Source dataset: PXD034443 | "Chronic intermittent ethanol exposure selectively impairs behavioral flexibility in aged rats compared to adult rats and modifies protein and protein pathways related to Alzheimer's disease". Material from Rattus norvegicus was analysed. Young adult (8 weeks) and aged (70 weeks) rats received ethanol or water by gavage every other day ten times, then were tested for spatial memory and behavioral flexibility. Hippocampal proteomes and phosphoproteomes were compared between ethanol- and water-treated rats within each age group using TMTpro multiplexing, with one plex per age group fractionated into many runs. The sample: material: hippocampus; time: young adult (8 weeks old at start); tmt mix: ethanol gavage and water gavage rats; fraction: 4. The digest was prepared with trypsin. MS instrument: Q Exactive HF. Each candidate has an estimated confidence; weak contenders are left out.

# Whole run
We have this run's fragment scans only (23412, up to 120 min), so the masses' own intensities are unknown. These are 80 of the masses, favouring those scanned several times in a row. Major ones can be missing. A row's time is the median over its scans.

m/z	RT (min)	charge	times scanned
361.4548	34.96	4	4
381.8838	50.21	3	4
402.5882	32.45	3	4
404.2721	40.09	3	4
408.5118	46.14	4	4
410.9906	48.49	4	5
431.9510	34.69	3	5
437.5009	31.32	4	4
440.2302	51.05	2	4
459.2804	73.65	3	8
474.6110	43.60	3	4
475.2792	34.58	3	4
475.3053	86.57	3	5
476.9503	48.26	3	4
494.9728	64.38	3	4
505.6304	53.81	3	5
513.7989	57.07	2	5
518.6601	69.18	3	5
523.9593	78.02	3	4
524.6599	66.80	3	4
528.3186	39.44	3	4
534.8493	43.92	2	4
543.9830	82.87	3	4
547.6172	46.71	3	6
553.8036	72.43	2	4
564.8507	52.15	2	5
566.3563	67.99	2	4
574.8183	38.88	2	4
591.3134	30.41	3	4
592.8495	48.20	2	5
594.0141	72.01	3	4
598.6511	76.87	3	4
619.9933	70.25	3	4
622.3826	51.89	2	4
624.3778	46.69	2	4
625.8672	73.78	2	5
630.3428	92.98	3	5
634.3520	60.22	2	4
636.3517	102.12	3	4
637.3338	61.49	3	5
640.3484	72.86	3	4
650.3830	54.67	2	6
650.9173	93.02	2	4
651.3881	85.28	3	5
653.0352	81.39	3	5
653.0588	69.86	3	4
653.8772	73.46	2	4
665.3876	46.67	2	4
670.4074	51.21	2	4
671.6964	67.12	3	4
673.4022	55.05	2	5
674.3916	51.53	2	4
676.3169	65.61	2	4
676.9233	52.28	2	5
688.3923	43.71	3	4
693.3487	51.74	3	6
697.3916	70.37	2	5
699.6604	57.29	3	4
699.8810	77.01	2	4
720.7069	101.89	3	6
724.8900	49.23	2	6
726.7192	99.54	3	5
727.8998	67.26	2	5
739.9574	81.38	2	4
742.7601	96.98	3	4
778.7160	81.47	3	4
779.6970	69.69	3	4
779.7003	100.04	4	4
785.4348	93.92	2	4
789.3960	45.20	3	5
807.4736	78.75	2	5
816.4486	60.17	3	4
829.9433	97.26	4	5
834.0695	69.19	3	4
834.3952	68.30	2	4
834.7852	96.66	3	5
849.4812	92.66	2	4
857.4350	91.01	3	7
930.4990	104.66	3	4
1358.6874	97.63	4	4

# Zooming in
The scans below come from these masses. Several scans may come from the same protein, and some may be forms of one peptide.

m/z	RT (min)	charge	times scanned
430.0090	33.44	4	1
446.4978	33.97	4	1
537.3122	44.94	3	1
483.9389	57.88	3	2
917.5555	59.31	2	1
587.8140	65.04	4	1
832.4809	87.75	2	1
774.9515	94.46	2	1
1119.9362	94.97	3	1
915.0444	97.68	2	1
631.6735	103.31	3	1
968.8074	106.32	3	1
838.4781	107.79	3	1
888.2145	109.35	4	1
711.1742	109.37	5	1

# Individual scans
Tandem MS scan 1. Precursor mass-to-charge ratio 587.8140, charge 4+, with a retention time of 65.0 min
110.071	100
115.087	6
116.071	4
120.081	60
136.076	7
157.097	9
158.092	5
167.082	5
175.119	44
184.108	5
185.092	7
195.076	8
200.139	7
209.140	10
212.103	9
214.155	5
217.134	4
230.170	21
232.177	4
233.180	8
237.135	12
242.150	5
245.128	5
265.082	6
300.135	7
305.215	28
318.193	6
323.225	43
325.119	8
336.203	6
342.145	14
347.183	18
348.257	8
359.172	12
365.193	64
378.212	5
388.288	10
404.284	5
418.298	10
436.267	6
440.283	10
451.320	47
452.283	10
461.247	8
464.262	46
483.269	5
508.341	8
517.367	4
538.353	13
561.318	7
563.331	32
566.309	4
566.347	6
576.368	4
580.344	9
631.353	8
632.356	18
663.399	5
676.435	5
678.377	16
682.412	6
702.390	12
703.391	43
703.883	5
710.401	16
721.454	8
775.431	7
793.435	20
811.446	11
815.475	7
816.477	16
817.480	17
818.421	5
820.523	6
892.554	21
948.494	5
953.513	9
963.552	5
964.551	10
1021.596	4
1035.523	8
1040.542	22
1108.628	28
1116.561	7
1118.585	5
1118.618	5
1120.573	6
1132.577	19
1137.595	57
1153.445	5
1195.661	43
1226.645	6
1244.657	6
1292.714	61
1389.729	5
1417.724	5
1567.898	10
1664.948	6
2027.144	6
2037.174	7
Candidate: NLHVVFTMNPSSEGLK[+304.2071]DR (very high)
Annotation:
110.071 H immonium
120.081 F immonium
157.097 internal PS-CO
158.092 y1-NH3
167.082 internal PS-H2O
175.119 y1
184.108 internal NP-CO
185.092 internal PS
200.139 a2
209.140 internal HV-CO
212.103 internal NP
237.135 internal HV
305.215 whole tag
336.203 internal HVV
347.183 b3-H2O
365.193 b3
436.267 a4
464.262 b4
483.269 internal HVVF
563.331 b5
703.883 y10^2
710.401 b6
793.435 b7-H2O
811.446 b7
892.554 y5
1021.596 y6
1108.628 y7
1195.661 y8
1292.714 y9
1389.729 y10-NH3

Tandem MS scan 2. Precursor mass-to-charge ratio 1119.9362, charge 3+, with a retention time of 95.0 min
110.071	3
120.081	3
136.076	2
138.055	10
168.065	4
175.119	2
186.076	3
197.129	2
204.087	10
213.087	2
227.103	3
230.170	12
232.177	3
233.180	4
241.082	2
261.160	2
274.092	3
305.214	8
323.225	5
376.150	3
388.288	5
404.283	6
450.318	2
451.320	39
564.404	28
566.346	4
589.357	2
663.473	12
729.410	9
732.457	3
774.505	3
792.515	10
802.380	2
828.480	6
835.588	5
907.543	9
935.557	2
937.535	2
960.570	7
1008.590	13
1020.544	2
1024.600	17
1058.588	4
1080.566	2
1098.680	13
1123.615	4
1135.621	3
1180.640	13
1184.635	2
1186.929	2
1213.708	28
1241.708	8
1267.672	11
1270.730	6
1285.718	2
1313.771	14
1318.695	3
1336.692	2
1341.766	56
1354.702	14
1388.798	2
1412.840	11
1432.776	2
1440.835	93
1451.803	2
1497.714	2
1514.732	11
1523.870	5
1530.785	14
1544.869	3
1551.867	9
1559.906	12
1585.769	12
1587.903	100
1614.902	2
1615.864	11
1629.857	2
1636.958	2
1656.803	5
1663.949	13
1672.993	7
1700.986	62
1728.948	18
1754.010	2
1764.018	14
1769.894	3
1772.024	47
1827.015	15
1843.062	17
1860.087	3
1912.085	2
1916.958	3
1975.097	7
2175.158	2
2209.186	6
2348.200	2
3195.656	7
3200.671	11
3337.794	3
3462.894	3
Candidate: [+304.2071]-VK[+304.2071]FDDGAVFLAAC[+57.0215]SSGDTDEVLK[+304.2071] with an M+1 precursor (high)
Annotation:
120.081 F immonium
261.160 internal FL
305.214 whole tag
404.283 b1
451.320 y1
564.404 y2
663.473 y3
774.505 y4-H2O
792.515 y4
907.543 y5
1008.590 y6
1080.566 b15-NH3^2
1098.680 b4
1123.615 y7
1180.640 y8
1213.708 b5
1267.672 y9
1270.730 b6
1313.771 a7
1336.692 y10-H2O
1341.766 b7
1354.702 y10
1412.840 a8
1440.835 b8
1497.714 y11-NH3
1514.732 y11
1559.906 a9
1585.769 y12
1587.903 b9
1656.803 y13
1672.993 a10
1700.986 b10
1754.010 b11-H2O
1769.894 y14
1772.024 b11
1843.062 b12
1916.958 y15

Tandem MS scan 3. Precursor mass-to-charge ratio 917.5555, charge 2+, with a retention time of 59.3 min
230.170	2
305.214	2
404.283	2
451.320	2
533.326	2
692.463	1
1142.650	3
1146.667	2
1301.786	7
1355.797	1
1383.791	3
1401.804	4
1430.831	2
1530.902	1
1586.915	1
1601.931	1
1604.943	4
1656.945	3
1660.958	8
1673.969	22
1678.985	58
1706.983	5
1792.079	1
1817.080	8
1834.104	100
Candidate: [+304.2071]-VEPLRNELQK[+304.2071] (high)
Annotation:
305.214 whole tag
404.283 b1
451.320 y1
533.326 b2
692.463 y3
1142.650 b7
1301.786 y8
1355.797 a9
1383.791 b9
1430.831 y9
1834.104 precursor

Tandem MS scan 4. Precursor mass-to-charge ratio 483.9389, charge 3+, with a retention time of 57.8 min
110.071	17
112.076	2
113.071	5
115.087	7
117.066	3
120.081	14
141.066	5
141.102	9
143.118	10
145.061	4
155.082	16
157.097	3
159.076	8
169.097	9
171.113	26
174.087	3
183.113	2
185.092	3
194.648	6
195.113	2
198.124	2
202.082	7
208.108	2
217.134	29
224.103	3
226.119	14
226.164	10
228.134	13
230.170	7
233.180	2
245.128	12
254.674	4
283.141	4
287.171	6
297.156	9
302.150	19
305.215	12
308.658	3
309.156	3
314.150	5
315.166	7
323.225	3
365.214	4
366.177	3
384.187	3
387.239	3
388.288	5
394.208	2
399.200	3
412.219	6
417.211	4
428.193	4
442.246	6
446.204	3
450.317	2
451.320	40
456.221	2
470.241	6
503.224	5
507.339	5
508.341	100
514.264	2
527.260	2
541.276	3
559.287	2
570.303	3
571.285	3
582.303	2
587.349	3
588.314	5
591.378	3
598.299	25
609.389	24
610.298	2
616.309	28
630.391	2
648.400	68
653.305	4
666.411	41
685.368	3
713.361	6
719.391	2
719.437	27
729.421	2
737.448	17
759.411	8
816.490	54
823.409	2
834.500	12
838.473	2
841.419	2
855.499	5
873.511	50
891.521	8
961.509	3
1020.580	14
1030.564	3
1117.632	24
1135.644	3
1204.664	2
Candidate: LGGSPFGPAGTGK[+304.2071] (very high)
Annotation:
117.066 internal GS-CO
120.081 F immonium
141.066 internal GT-H2O
141.102 internal PA-CO
143.118 a2
145.061 internal GS
155.082 internal GP
157.097 internal SP-CO
159.076 internal GT
169.097 internal PA
171.113 b2
185.092 internal SP
202.082 internal GGS
217.134 internal PF-CO
226.119 internal GPA
226.164 y1^2
228.134 b3
245.128 internal PF
254.674 y2^2
283.141 internal GPAG
287.171 a4
297.156 b4-H2O
302.150 internal PFG
305.215 whole tag
315.166 b4
384.187 internal PAGTG
394.208 b5-H2O
399.200 internal PFGP
412.219 b5
451.320 y1
470.241 internal PFGPA
508.341 y2
527.260 internal PFGPAG
541.276 b6-H2O
559.287 b6
588.314 a7
591.378 y3-H2O
598.299 b7-H2O
609.389 y3
616.309 b7
648.400 y4-H2O
666.411 y4
685.368 a8
713.361 b8
719.437 y5-H2O
737.448 y5
816.490 y6-H2O
823.409 b10-H2O
834.500 y6
841.419 b10
873.511 y7-H2O
891.521 y7
1020.580 y8-H2O
1117.632 y9-H2O
1135.644 y9
1204.664 y10-H2O

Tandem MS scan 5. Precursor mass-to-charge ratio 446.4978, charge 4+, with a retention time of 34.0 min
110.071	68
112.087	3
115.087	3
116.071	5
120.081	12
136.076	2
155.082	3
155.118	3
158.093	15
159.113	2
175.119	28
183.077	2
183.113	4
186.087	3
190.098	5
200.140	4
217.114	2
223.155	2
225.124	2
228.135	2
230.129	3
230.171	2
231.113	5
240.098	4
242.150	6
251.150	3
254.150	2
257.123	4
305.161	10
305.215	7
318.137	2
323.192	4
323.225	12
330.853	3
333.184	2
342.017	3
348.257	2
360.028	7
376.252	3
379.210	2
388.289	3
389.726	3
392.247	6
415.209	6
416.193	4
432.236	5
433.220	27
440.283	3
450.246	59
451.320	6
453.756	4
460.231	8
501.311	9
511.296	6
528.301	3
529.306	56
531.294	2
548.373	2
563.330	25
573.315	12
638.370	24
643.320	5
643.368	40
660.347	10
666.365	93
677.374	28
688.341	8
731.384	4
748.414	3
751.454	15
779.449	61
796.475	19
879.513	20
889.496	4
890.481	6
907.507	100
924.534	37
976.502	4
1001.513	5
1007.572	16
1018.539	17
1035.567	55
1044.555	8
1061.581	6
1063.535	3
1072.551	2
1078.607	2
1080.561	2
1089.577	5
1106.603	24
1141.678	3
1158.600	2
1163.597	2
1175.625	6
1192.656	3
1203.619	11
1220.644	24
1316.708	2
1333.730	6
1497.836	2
Candidate: [+304.2071]-SHHLQQANIQFR (very high)
Annotation:
110.071 H immonium
112.087 R-NH3 immonium
120.081 F immonium
158.093 y1-NH3
175.119 y1
186.087 internal AN
200.140 internal NI-CO
217.114 y3-NH3^2
223.155 internal HL-CO
228.135 internal NI
242.150 internal LQ
251.150 internal HL
257.123 internal QQ
305.161 y2-NH3
305.215 whole tag
379.210 internal HLQ
392.247 b1
432.236 y3-H2O
433.220 y3-NH3
450.246 y3
501.311 a2
511.296 b2-H2O
529.306 b2
563.330 y4
638.370 a3
660.347 y5-NH3
666.365 b3
677.374 y5
748.414 y6
751.454 a4
779.449 b4
879.513 a5
889.496 b5-H2O
890.481 b5-NH3
907.507 b5
1007.572 a6
1018.539 b6-NH3
1035.567 b6
1078.607 a7
1089.577 b7-NH3
1106.603 b7
1192.656 a8
1203.619 b8-NH3
1220.644 b8
1316.708 b9-NH3
1333.730 b9

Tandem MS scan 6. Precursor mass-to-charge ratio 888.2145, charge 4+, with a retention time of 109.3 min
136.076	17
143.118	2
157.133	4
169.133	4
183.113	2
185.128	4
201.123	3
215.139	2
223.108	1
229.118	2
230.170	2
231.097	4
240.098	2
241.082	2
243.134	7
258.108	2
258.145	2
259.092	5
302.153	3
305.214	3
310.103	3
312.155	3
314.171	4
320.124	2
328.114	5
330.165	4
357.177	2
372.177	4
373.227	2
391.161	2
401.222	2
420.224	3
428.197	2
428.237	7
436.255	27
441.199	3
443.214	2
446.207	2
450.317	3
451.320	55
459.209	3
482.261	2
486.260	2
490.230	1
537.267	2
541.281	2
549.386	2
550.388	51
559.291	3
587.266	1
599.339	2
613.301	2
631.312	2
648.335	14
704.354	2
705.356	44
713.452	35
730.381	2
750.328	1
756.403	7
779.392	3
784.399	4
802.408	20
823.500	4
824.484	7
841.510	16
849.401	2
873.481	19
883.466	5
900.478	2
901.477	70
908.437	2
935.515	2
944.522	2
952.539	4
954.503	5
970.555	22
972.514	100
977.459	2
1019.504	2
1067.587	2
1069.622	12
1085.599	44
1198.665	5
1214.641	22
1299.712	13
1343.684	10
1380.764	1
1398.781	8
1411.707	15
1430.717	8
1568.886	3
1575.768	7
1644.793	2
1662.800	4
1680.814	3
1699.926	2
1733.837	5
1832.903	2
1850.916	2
Candidate: [+304.2071]-MPDGPVALEESYSAVMGIVTEVEQYVK[+304.2071] (very high)
Annotation:
136.076 Y immonium
157.133 internal AL-CO
183.113 internal VT-H2O
185.128 internal AL
201.123 internal VT
215.139 internal LE-CO
229.118 internal EV
231.097 internal TE
240.098 internal EQ-H2O
241.082 internal EE-H2O
243.134 internal LE
258.108 internal EQ
258.145 internal SAV
259.092 internal EE
302.153 internal AVM
305.214 whole tag
312.155 internal VTE-H2O
314.171 internal ALE
330.165 internal VTE
357.177 internal VEQ
372.177 internal LEE
401.222 internal VMGI
436.255 b1
443.214 internal ALEE
451.320 y1
459.209 internal LEES
537.267 internal PDGPVA
550.388 y2
648.335 b3
705.356 b4
713.452 y3
784.399 b5-H2O
802.408 b5
823.500 y4-H2O
824.484 y4-NH3
841.510 y4
873.481 a6
883.466 b6-H2O
901.477 b6
935.515 y14^2
944.522 a7
952.539 y5-H2O
954.503 b7-H2O
970.555 y5
972.514 b7
1067.587 b8-H2O
1069.622 y6
1085.599 b8
1198.665 y7
1214.641 b9
1299.712 y8
1343.684 b10
1380.764 y9-H2O
1398.781 y9
1430.717 b11
1568.886 y11
1575.768 b12-H2O
1662.800 b13-H2O
1680.814 b13
1699.926 y12
1733.837 b14-H2O
1832.903 b15-H2O
1850.916 b15

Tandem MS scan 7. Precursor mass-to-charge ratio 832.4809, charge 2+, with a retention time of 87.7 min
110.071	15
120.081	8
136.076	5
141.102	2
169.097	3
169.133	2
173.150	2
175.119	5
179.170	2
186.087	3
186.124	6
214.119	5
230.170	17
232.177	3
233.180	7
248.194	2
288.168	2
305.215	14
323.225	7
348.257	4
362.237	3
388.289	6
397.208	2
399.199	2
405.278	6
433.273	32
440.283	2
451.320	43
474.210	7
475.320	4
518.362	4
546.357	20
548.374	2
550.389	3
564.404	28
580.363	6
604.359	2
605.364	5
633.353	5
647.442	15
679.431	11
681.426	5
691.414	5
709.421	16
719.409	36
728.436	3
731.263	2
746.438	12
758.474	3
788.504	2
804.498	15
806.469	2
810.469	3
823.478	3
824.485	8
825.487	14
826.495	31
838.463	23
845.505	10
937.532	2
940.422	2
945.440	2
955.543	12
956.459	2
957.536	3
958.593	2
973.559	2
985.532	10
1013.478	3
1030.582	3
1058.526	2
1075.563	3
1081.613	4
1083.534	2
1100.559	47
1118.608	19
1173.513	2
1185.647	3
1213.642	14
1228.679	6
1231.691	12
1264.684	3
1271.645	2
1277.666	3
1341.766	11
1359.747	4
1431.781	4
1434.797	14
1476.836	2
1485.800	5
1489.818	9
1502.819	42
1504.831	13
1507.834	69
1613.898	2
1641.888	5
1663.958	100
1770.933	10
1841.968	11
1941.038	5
Candidate: [+304.2071]-QLYEFDIK[+304.2071] (very high)
Annotation:
120.081 F immonium
136.076 Y immonium
305.215 whole tag
405.278 a1
433.273 b1
451.320 y1
518.362 a2
546.357 b2
564.404 y2
679.431 y3
681.426 a3
691.414 b3-H2O
709.421 b3
810.469 a4
823.478 precursor-H2O^2
826.495 y4
838.463 b4
937.532 y5-H2O
955.543 y5
957.536 a5
985.532 b5
1083.534 b6-NH3
1100.559 b6
1118.608 y6
1185.647 a7
1213.642 b7
1231.691 y7
1663.958 precursor

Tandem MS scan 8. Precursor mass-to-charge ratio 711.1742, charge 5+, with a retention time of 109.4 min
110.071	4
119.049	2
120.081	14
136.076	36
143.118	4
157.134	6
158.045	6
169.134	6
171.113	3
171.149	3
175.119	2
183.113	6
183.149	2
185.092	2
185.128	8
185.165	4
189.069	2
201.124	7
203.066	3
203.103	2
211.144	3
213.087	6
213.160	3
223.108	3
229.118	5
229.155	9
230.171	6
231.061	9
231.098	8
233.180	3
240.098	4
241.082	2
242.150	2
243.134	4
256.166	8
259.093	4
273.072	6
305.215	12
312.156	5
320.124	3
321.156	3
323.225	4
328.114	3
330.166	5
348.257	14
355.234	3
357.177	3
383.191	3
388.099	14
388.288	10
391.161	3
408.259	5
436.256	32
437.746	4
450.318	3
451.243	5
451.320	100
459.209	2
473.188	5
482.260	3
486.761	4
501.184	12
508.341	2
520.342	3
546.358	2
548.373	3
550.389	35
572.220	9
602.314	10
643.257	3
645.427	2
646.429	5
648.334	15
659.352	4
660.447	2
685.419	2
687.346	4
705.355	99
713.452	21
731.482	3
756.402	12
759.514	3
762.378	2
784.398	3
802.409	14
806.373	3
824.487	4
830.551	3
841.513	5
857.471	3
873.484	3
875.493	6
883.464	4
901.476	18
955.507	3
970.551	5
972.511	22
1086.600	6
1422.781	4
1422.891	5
Candidate: [+304.2071]-MPDGPVALEESYSAVMGIVTEVEQYVK[+304.2071] with an M+2 precursor (high)
Annotation:
136.076 Y immonium
143.118 internal VA-CO
157.134 internal AL-CO
171.113 internal VA
183.113 internal VT-H2O
185.092 internal PD-CO
185.128 internal AL
185.165 internal IV-CO
189.069 internal MG
201.124 internal VT
203.103 internal TE-CO
213.087 internal PD
213.160 internal IV
229.118 internal EV
231.098 internal TE
241.082 internal EE-H2O
243.134 internal LE
259.093 internal EE
305.215 whole tag
312.156 internal VTE-H2O
330.166 internal VTE
357.177 internal VEQ
408.259 a1
436.256 b1
451.320 y1
459.209 internal LEES
550.389 y2
648.334 b3
687.346 b4-H2O
705.355 b4
713.452 y3
784.398 b5-H2O
802.409 b5
824.487 y4-NH3
841.513 y4
873.484 a6
883.464 b6-H2O
901.476 b6
970.551 y5
972.511 b7

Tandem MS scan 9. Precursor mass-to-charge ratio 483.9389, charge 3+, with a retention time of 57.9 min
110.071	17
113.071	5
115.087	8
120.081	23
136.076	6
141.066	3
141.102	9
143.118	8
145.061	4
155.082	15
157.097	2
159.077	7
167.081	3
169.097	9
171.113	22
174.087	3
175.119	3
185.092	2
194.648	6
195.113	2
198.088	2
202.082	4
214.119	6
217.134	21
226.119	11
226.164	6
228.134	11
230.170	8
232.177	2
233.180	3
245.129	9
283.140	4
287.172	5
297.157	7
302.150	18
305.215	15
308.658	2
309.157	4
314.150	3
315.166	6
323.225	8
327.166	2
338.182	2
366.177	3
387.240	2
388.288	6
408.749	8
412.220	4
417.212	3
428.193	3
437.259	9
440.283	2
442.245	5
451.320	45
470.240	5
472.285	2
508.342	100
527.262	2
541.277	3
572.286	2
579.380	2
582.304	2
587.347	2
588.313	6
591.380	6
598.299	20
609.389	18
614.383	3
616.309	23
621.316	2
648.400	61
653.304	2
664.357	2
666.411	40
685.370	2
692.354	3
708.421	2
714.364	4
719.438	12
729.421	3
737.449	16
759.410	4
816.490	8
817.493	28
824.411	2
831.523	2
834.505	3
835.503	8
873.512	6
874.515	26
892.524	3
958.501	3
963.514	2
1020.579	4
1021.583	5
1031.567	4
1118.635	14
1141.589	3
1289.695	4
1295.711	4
Same precursor as scan 4 and at about the same time. The peaks in common include that scan's b7, y1, y1^2, y2, y3, y4, y5 and y6.
Candidate: LGGSPFGPAGTGK[+304.2071] (very high)
Annotation:
120.081 F immonium
141.066 internal GT-H2O
141.102 internal PA-CO
143.118 a2
145.061 internal GS
155.082 internal GP
157.097 internal SP-CO
159.077 internal GT
167.081 internal SP-H2O
169.097 internal PA
171.113 b2
185.092 internal SP
202.082 internal GGS
217.134 internal PF-CO
226.119 internal GPA
226.164 y1^2
228.134 b3
245.129 internal PF
283.140 internal GPAG
287.172 a4
297.157 b4-H2O
302.150 internal PFG
305.215 whole tag
315.166 b4
327.166 internal PAGT
408.749 y6-H2O^2
412.220 b5
437.259 y7-H2O^2
451.320 y1
470.240 internal PFGPA
508.342 y2
527.262 internal PFGPAG
541.277 b6-H2O
588.313 a7
591.380 y3-H2O
598.299 b7-H2O
609.389 y3
616.309 b7
648.400 y4-H2O
666.411 y4
719.438 y5-H2O
737.449 y5
816.490 y6-H2O
834.505 y6
873.512 y7-H2O
1020.579 y8-H2O
1021.583 y8-H2O+i

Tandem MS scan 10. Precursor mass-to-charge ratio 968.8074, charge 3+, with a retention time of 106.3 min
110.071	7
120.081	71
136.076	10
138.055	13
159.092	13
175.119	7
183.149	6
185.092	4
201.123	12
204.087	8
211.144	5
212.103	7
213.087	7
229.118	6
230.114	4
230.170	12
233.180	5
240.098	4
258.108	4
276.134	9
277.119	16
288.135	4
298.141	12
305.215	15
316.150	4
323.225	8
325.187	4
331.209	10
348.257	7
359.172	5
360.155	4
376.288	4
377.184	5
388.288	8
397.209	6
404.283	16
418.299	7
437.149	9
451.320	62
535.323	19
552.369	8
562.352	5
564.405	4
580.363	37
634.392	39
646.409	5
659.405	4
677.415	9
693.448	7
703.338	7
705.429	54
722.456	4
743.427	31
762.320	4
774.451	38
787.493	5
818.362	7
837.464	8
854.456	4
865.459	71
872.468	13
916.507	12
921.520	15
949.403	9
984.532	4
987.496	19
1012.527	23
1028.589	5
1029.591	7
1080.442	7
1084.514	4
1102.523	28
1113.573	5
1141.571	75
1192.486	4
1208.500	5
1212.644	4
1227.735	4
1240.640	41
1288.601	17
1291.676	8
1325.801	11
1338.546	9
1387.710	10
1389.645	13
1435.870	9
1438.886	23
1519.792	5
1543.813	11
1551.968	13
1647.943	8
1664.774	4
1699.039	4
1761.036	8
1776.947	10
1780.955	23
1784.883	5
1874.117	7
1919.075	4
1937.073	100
Candidate: [+304.2071]-VMVAC[+57.0215]FEVFQTWDDEYEK[+304.2071] (very high)
Annotation:
120.081 F immonium
136.076 Y immonium
159.092 W immonium
201.123 internal EV-CO
212.103 internal QT-H2O
229.118 internal EV
230.114 internal QT
276.134 internal FQ
277.119 internal FE
288.135 internal TW
305.215 whole tag
359.172 internal FQT-H2O
376.288 a1
377.184 internal FQT
404.283 b1
437.149 internal C[+57.0215]FE
451.320 y1
535.323 b2
562.352 y2-H2O
580.363 y2
634.392 b3
705.429 b4
743.427 y3
837.464 a5
854.456 y4-H2O
865.459 b5
872.468 y4
984.532 a6
987.496 y5
1012.527 b6
1084.514 y6-H2O
1102.523 y6
1113.573 a7
1141.571 b7
1212.644 a8
1240.640 b8
1288.601 y7
1387.710 b9
1389.645 y8
1664.774 y10
1784.883 b12-H2O

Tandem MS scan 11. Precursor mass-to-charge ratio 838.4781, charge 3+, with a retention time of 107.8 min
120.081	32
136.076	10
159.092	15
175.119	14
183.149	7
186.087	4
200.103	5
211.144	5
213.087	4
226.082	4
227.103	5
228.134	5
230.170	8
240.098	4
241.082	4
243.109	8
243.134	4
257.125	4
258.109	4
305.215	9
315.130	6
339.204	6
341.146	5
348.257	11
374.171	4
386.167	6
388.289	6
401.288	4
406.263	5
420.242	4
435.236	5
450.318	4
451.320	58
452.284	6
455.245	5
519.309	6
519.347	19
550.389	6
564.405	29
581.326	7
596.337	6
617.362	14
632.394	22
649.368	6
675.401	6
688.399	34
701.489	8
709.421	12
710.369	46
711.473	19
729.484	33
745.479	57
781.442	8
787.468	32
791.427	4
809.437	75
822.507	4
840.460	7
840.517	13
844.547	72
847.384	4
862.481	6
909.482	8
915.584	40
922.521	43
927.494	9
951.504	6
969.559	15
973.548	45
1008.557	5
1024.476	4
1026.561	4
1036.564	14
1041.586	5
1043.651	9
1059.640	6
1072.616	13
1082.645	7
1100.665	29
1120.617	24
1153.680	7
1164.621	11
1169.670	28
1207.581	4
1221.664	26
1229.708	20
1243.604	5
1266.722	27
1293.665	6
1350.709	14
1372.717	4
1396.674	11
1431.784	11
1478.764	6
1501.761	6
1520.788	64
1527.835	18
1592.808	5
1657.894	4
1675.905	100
Candidate: [+304.2071]-DVLLVAQGEMALEEFLK[+304.2071] (very high)
Annotation:
120.081 F immonium
257.125 internal AQG
305.215 whole tag
315.130 internal QGE
386.167 internal AQGE
420.242 b1
451.320 y1
519.309 b2
564.405 y2
632.394 b3
711.473 y3
745.479 b4
822.507 y4-H2O
840.517 y4
844.547 b5
915.584 b6
969.559 y5
1043.651 b7
1082.645 y6
1100.665 b8
1153.680 y7
1229.708 b9
1431.784 b11
1527.835 b12-NH3

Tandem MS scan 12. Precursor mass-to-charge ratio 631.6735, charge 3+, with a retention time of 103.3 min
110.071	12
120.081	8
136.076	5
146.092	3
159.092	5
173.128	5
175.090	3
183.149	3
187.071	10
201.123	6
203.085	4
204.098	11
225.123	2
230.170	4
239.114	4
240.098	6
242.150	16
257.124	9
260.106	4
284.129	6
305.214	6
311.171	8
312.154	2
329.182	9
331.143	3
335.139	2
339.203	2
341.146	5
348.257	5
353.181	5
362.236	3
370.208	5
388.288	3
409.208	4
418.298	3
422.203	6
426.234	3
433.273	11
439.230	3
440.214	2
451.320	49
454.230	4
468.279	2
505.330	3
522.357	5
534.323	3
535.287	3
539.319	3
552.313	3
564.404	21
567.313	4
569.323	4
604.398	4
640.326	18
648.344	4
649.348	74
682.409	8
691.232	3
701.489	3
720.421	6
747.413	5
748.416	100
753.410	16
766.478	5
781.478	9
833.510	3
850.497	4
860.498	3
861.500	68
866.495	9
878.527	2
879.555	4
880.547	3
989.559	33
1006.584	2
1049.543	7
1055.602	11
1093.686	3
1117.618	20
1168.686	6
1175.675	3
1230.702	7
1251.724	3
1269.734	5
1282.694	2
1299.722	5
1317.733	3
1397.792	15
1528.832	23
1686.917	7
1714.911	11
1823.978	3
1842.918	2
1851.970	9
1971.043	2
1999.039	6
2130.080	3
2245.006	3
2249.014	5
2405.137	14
Candidate: [+304.2071]-QTDVLQQLSIQMAN (very high)
Annotation:
187.071 y2-NH3
204.098 y2
305.214 whole tag
311.171 internal QLS-H2O
329.182 internal QLS
331.143 internal QMA
335.139 y3
370.208 internal LQQ
433.273 b1
534.323 b2
649.348 b3
720.421 a4
748.416 b4
833.510 a5
861.500 b5
989.559 b6
1117.618 b7
1230.702 b8
1299.722 b9-H2O
1317.733 b9

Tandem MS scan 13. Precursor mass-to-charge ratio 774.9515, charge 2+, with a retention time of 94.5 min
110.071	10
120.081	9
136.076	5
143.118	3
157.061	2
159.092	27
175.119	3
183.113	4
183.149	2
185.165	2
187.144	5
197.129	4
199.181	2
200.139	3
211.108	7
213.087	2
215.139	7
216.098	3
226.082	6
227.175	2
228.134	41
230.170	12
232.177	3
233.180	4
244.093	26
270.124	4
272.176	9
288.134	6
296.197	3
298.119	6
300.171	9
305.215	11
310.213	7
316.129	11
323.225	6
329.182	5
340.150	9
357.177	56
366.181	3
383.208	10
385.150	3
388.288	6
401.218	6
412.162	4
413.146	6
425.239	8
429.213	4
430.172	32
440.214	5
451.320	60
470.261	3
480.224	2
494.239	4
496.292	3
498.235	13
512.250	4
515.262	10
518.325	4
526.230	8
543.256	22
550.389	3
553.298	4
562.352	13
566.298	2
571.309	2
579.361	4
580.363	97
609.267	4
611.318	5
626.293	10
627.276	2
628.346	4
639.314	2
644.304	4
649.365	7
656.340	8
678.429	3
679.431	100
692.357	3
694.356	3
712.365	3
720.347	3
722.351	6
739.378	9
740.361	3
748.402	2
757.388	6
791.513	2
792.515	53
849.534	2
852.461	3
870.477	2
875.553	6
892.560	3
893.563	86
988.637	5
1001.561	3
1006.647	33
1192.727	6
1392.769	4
Candidate: INEWLTLVEK[+304.2071] (very high)
Annotation:
159.092 W immonium
187.144 internal LT-CO
197.129 internal LT-H2O
200.139 a2
211.108 b2-NH3
215.139 internal LT
216.098 internal NE-CO
226.082 internal NE-H2O
228.134 b2
244.093 internal NE
272.176 internal WL-CO
288.134 internal EW-CO
298.119 internal EW-H2O
300.171 internal WL
305.215 whole tag
316.129 internal EW
329.182 a3
340.150 b3-NH3
357.177 b3
383.208 internal WLT-H2O
401.218 internal WLT
412.162 internal NEW-H2O
429.213 internal EWL
430.172 internal NEW
451.320 y1
515.262 a4
526.230 b4-NH3
543.256 b4
562.352 y2-H2O
580.363 y2
628.346 a5
639.314 b5-NH3
656.340 b5
679.431 y3
739.378 b6-H2O
740.361 b6-NH3
757.388 b6
792.515 y4
852.461 b7-H2O
870.477 b7
875.553 y5-H2O
893.563 y5
988.637 y6-H2O
1006.647 y6
1192.727 y7

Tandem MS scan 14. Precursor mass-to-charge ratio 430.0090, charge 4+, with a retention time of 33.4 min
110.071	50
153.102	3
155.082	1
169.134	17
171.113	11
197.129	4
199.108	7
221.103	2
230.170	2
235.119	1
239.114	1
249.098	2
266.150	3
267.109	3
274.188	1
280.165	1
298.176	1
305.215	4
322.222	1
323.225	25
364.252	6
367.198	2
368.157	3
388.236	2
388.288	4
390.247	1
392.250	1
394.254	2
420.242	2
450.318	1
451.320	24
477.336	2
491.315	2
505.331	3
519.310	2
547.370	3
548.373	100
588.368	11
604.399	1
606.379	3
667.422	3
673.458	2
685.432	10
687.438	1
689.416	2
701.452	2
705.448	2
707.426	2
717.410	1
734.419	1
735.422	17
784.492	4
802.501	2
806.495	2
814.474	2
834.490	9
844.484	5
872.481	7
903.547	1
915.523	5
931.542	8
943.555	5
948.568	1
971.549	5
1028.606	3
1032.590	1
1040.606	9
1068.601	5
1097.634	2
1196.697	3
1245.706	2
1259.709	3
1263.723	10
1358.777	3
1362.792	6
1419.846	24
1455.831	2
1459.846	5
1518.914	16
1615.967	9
Candidate: [+304.2071]-TPVSITEHPK[+304.2071] (very high)
Annotation:
110.071 H immonium
169.134 internal PV-CO
197.129 internal PV
235.119 internal HP
239.114 internal EH-CO
249.098 internal EH-H2O
267.109 internal EH
305.215 whole tag
368.157 internal TEH
451.320 y1
548.373 y2
667.422 y3-H2O
685.432 y3
689.416 b4
784.492 b5-H2O
802.501 b5
814.474 y4
903.547 b6
915.523 y5
1028.606 y6
1032.590 b7
1097.634 y7-H2O
1196.697 y8-H2O

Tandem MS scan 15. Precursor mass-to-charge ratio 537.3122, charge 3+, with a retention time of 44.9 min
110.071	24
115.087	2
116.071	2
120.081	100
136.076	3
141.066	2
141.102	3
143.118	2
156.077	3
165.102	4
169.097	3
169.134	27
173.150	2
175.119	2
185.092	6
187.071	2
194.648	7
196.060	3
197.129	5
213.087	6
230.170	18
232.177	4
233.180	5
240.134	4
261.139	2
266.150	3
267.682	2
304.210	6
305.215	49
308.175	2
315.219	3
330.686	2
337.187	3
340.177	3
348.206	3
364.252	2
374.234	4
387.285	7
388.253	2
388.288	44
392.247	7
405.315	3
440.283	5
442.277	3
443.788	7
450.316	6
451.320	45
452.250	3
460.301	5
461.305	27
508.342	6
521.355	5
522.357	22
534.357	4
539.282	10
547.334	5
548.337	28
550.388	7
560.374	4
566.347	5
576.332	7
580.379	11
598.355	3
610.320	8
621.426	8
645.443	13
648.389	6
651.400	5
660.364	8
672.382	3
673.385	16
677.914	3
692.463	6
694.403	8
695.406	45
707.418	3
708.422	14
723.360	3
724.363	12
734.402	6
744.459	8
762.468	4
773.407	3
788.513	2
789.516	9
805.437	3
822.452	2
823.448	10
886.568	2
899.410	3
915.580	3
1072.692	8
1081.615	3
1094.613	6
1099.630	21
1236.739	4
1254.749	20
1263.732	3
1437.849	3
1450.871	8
Candidate: [+304.2071]-SM[+15.9949]ANPPAAVK[+304.2071] (high)
Annotation:
305.215 whole tag
364.252 a1
392.247 b1
443.788 y6^2
451.320 y1
539.282 b2
550.388 y2
610.320 b3
621.426 y3
660.364 b4-CH4SO
692.463 y4
724.363 b4
789.516 y5
886.568 y6

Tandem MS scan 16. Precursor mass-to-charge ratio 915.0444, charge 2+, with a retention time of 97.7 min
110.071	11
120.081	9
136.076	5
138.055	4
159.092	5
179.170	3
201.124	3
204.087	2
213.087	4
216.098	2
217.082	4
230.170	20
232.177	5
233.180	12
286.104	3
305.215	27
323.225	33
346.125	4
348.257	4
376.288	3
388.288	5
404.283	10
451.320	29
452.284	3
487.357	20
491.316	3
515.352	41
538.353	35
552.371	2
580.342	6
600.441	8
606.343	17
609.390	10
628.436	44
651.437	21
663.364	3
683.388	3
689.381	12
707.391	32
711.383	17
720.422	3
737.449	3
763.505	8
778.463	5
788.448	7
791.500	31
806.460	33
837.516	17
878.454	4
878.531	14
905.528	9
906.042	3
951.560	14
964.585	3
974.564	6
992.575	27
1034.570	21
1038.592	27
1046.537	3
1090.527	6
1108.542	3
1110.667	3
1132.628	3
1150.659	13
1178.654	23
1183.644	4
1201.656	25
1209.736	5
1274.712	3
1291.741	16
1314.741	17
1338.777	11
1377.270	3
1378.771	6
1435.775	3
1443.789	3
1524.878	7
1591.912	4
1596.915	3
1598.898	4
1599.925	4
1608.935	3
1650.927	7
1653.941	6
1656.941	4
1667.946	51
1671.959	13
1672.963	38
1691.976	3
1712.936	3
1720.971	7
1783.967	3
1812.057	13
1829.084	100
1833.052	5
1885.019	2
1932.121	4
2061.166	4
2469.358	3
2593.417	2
Candidate: [+304.2071]-PILYSNWLSK[+304.2071] (very high)
Annotation:
136.076 Y immonium
159.092 W immonium
305.215 whole tag
451.320 y1
487.357 a2
515.352 b2
538.353 y2
600.441 a3
628.436 b3
651.437 y3
763.505 a4
791.500 b4
837.516 y4
878.531 b5
906.042 precursor-H2O^2
951.560 y5
964.585 a6
974.564 b6-H2O
992.575 b6
1038.592 y6
1150.659 a7
1178.654 b7
1183.644 y7-H2O
1201.656 y7
1274.712 b8-NH3
1291.741 b8
1314.741 y8
1378.771 b9
1829.084 precursor

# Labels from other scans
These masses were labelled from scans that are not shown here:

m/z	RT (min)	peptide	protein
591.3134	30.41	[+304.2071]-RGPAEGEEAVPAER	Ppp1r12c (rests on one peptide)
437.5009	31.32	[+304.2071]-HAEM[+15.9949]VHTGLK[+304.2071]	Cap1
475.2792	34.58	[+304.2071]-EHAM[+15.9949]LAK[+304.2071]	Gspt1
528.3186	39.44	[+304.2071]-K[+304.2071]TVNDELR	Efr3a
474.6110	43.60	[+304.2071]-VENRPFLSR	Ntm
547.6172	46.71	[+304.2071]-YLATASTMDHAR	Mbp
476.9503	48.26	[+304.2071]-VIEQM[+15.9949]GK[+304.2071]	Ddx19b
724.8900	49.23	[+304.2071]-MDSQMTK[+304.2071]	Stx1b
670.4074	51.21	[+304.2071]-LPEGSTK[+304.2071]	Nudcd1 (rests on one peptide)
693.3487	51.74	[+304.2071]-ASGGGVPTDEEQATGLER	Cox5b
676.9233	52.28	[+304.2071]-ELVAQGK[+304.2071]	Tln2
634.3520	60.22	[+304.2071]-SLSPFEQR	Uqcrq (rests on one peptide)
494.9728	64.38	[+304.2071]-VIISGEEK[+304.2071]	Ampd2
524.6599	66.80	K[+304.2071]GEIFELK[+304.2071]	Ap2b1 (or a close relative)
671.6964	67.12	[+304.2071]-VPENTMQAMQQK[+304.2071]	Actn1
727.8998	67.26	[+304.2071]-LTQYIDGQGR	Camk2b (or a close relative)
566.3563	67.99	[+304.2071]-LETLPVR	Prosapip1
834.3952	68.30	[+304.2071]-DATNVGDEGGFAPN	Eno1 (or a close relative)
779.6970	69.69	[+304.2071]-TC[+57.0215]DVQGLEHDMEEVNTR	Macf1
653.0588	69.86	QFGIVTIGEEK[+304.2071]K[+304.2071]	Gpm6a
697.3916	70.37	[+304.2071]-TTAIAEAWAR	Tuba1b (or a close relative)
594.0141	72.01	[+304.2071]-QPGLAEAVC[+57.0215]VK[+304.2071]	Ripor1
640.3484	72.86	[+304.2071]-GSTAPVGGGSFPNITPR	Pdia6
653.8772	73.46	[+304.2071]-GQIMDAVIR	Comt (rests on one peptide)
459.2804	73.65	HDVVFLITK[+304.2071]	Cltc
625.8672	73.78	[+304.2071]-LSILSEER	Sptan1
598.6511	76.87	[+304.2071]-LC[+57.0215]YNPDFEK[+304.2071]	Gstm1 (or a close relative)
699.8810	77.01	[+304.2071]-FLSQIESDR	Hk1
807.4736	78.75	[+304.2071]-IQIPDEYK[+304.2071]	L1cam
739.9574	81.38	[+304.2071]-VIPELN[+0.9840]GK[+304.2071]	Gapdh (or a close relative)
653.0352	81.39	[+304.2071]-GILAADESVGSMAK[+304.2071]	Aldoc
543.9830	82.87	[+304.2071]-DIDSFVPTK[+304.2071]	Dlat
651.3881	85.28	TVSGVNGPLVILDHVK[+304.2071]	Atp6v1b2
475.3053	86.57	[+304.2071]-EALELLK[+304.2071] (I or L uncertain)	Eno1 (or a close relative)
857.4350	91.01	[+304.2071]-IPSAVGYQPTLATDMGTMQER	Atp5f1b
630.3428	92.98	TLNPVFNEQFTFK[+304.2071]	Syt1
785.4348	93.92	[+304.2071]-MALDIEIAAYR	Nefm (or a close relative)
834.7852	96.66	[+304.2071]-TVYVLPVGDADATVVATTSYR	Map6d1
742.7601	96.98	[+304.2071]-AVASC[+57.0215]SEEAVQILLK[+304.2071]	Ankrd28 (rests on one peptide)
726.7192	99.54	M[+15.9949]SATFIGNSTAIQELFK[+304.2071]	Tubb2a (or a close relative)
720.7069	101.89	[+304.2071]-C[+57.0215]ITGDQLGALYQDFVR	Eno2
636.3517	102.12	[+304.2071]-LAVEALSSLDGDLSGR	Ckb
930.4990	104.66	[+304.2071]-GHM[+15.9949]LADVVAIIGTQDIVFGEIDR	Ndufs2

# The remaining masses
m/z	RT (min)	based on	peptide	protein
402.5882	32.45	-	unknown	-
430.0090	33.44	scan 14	[+304.2071]-TPVSITEHPK[+304.2071]	Dync1h1
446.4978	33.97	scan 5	[+304.2071]-SHHLQQANIQFR	Dync1h1
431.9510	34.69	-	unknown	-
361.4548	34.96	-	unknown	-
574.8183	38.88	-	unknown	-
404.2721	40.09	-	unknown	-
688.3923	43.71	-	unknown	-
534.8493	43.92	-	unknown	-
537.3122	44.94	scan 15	[+304.2071]-SM[+15.9949]ANPPAAVK[+304.2071]	Dync1h1
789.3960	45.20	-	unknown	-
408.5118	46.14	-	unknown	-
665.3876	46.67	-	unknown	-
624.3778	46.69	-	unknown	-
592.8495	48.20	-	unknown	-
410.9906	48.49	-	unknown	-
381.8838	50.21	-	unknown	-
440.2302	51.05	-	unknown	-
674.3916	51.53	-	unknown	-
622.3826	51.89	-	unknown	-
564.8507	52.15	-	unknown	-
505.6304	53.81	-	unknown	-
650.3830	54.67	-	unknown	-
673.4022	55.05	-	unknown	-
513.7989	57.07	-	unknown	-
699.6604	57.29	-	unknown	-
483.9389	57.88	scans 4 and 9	LGGSPFGPAGTGK[+304.2071]	Dync1h1
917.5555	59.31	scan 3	[+304.2071]-VEPLRNELQK[+304.2071]	Dync1h1
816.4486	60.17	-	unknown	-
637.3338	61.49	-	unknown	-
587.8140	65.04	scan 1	NLHVVFTMNPSSEGLK[+304.2071]DR	Dync1h1
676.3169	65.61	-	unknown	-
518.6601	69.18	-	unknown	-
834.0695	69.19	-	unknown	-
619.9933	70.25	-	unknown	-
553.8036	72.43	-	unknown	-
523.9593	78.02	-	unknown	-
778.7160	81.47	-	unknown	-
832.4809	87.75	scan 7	[+304.2071]-QLYEFDIK[+304.2071]	a variant or close relative of Dync1h1
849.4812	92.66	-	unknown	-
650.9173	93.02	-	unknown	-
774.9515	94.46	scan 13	INEWLTLVEK[+304.2071]	Dync1h1
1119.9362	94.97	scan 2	[+304.2071]-VK[+304.2071]FDDGAVFLAAC[+57.0215]SSGDTDEVLK[+304.2071] with an M+1 precursor	-
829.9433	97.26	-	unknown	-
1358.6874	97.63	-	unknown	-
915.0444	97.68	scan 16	[+304.2071]-PILYSNWLSK[+304.2071]	Dync1h1
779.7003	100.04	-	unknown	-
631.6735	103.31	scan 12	[+304.2071]-QTDVLQQLSIQMAN	Dync1h1
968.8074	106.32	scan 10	[+304.2071]-VMVAC[+57.0215]FEVFQTWDDEYEK[+304.2071]	Dync1h1
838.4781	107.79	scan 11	[+304.2071]-DVLLVAQGEMALEEFLK[+304.2071]	Dync1h1
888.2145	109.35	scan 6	[+304.2071]-MPDGPVALEESYSAVMGIVTEVEQYVK[+304.2071]	a variant or close relative of Dync1h1
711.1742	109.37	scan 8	[+304.2071]-MPDGPVALEESYSAVMGIVTEVEQYVK[+304.2071] with an M+2 precursor	a variant or close relative of Dync1h1

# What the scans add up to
- Scans 1, 3, 4, 5, 6, 7, 8, 9, 10, 11, 12, 13, 14, 15 and 16: 13 peptides of Cytoplasmic dynein 1 heavy chain 1 (Dync1h1, P38650) or of its close relatives.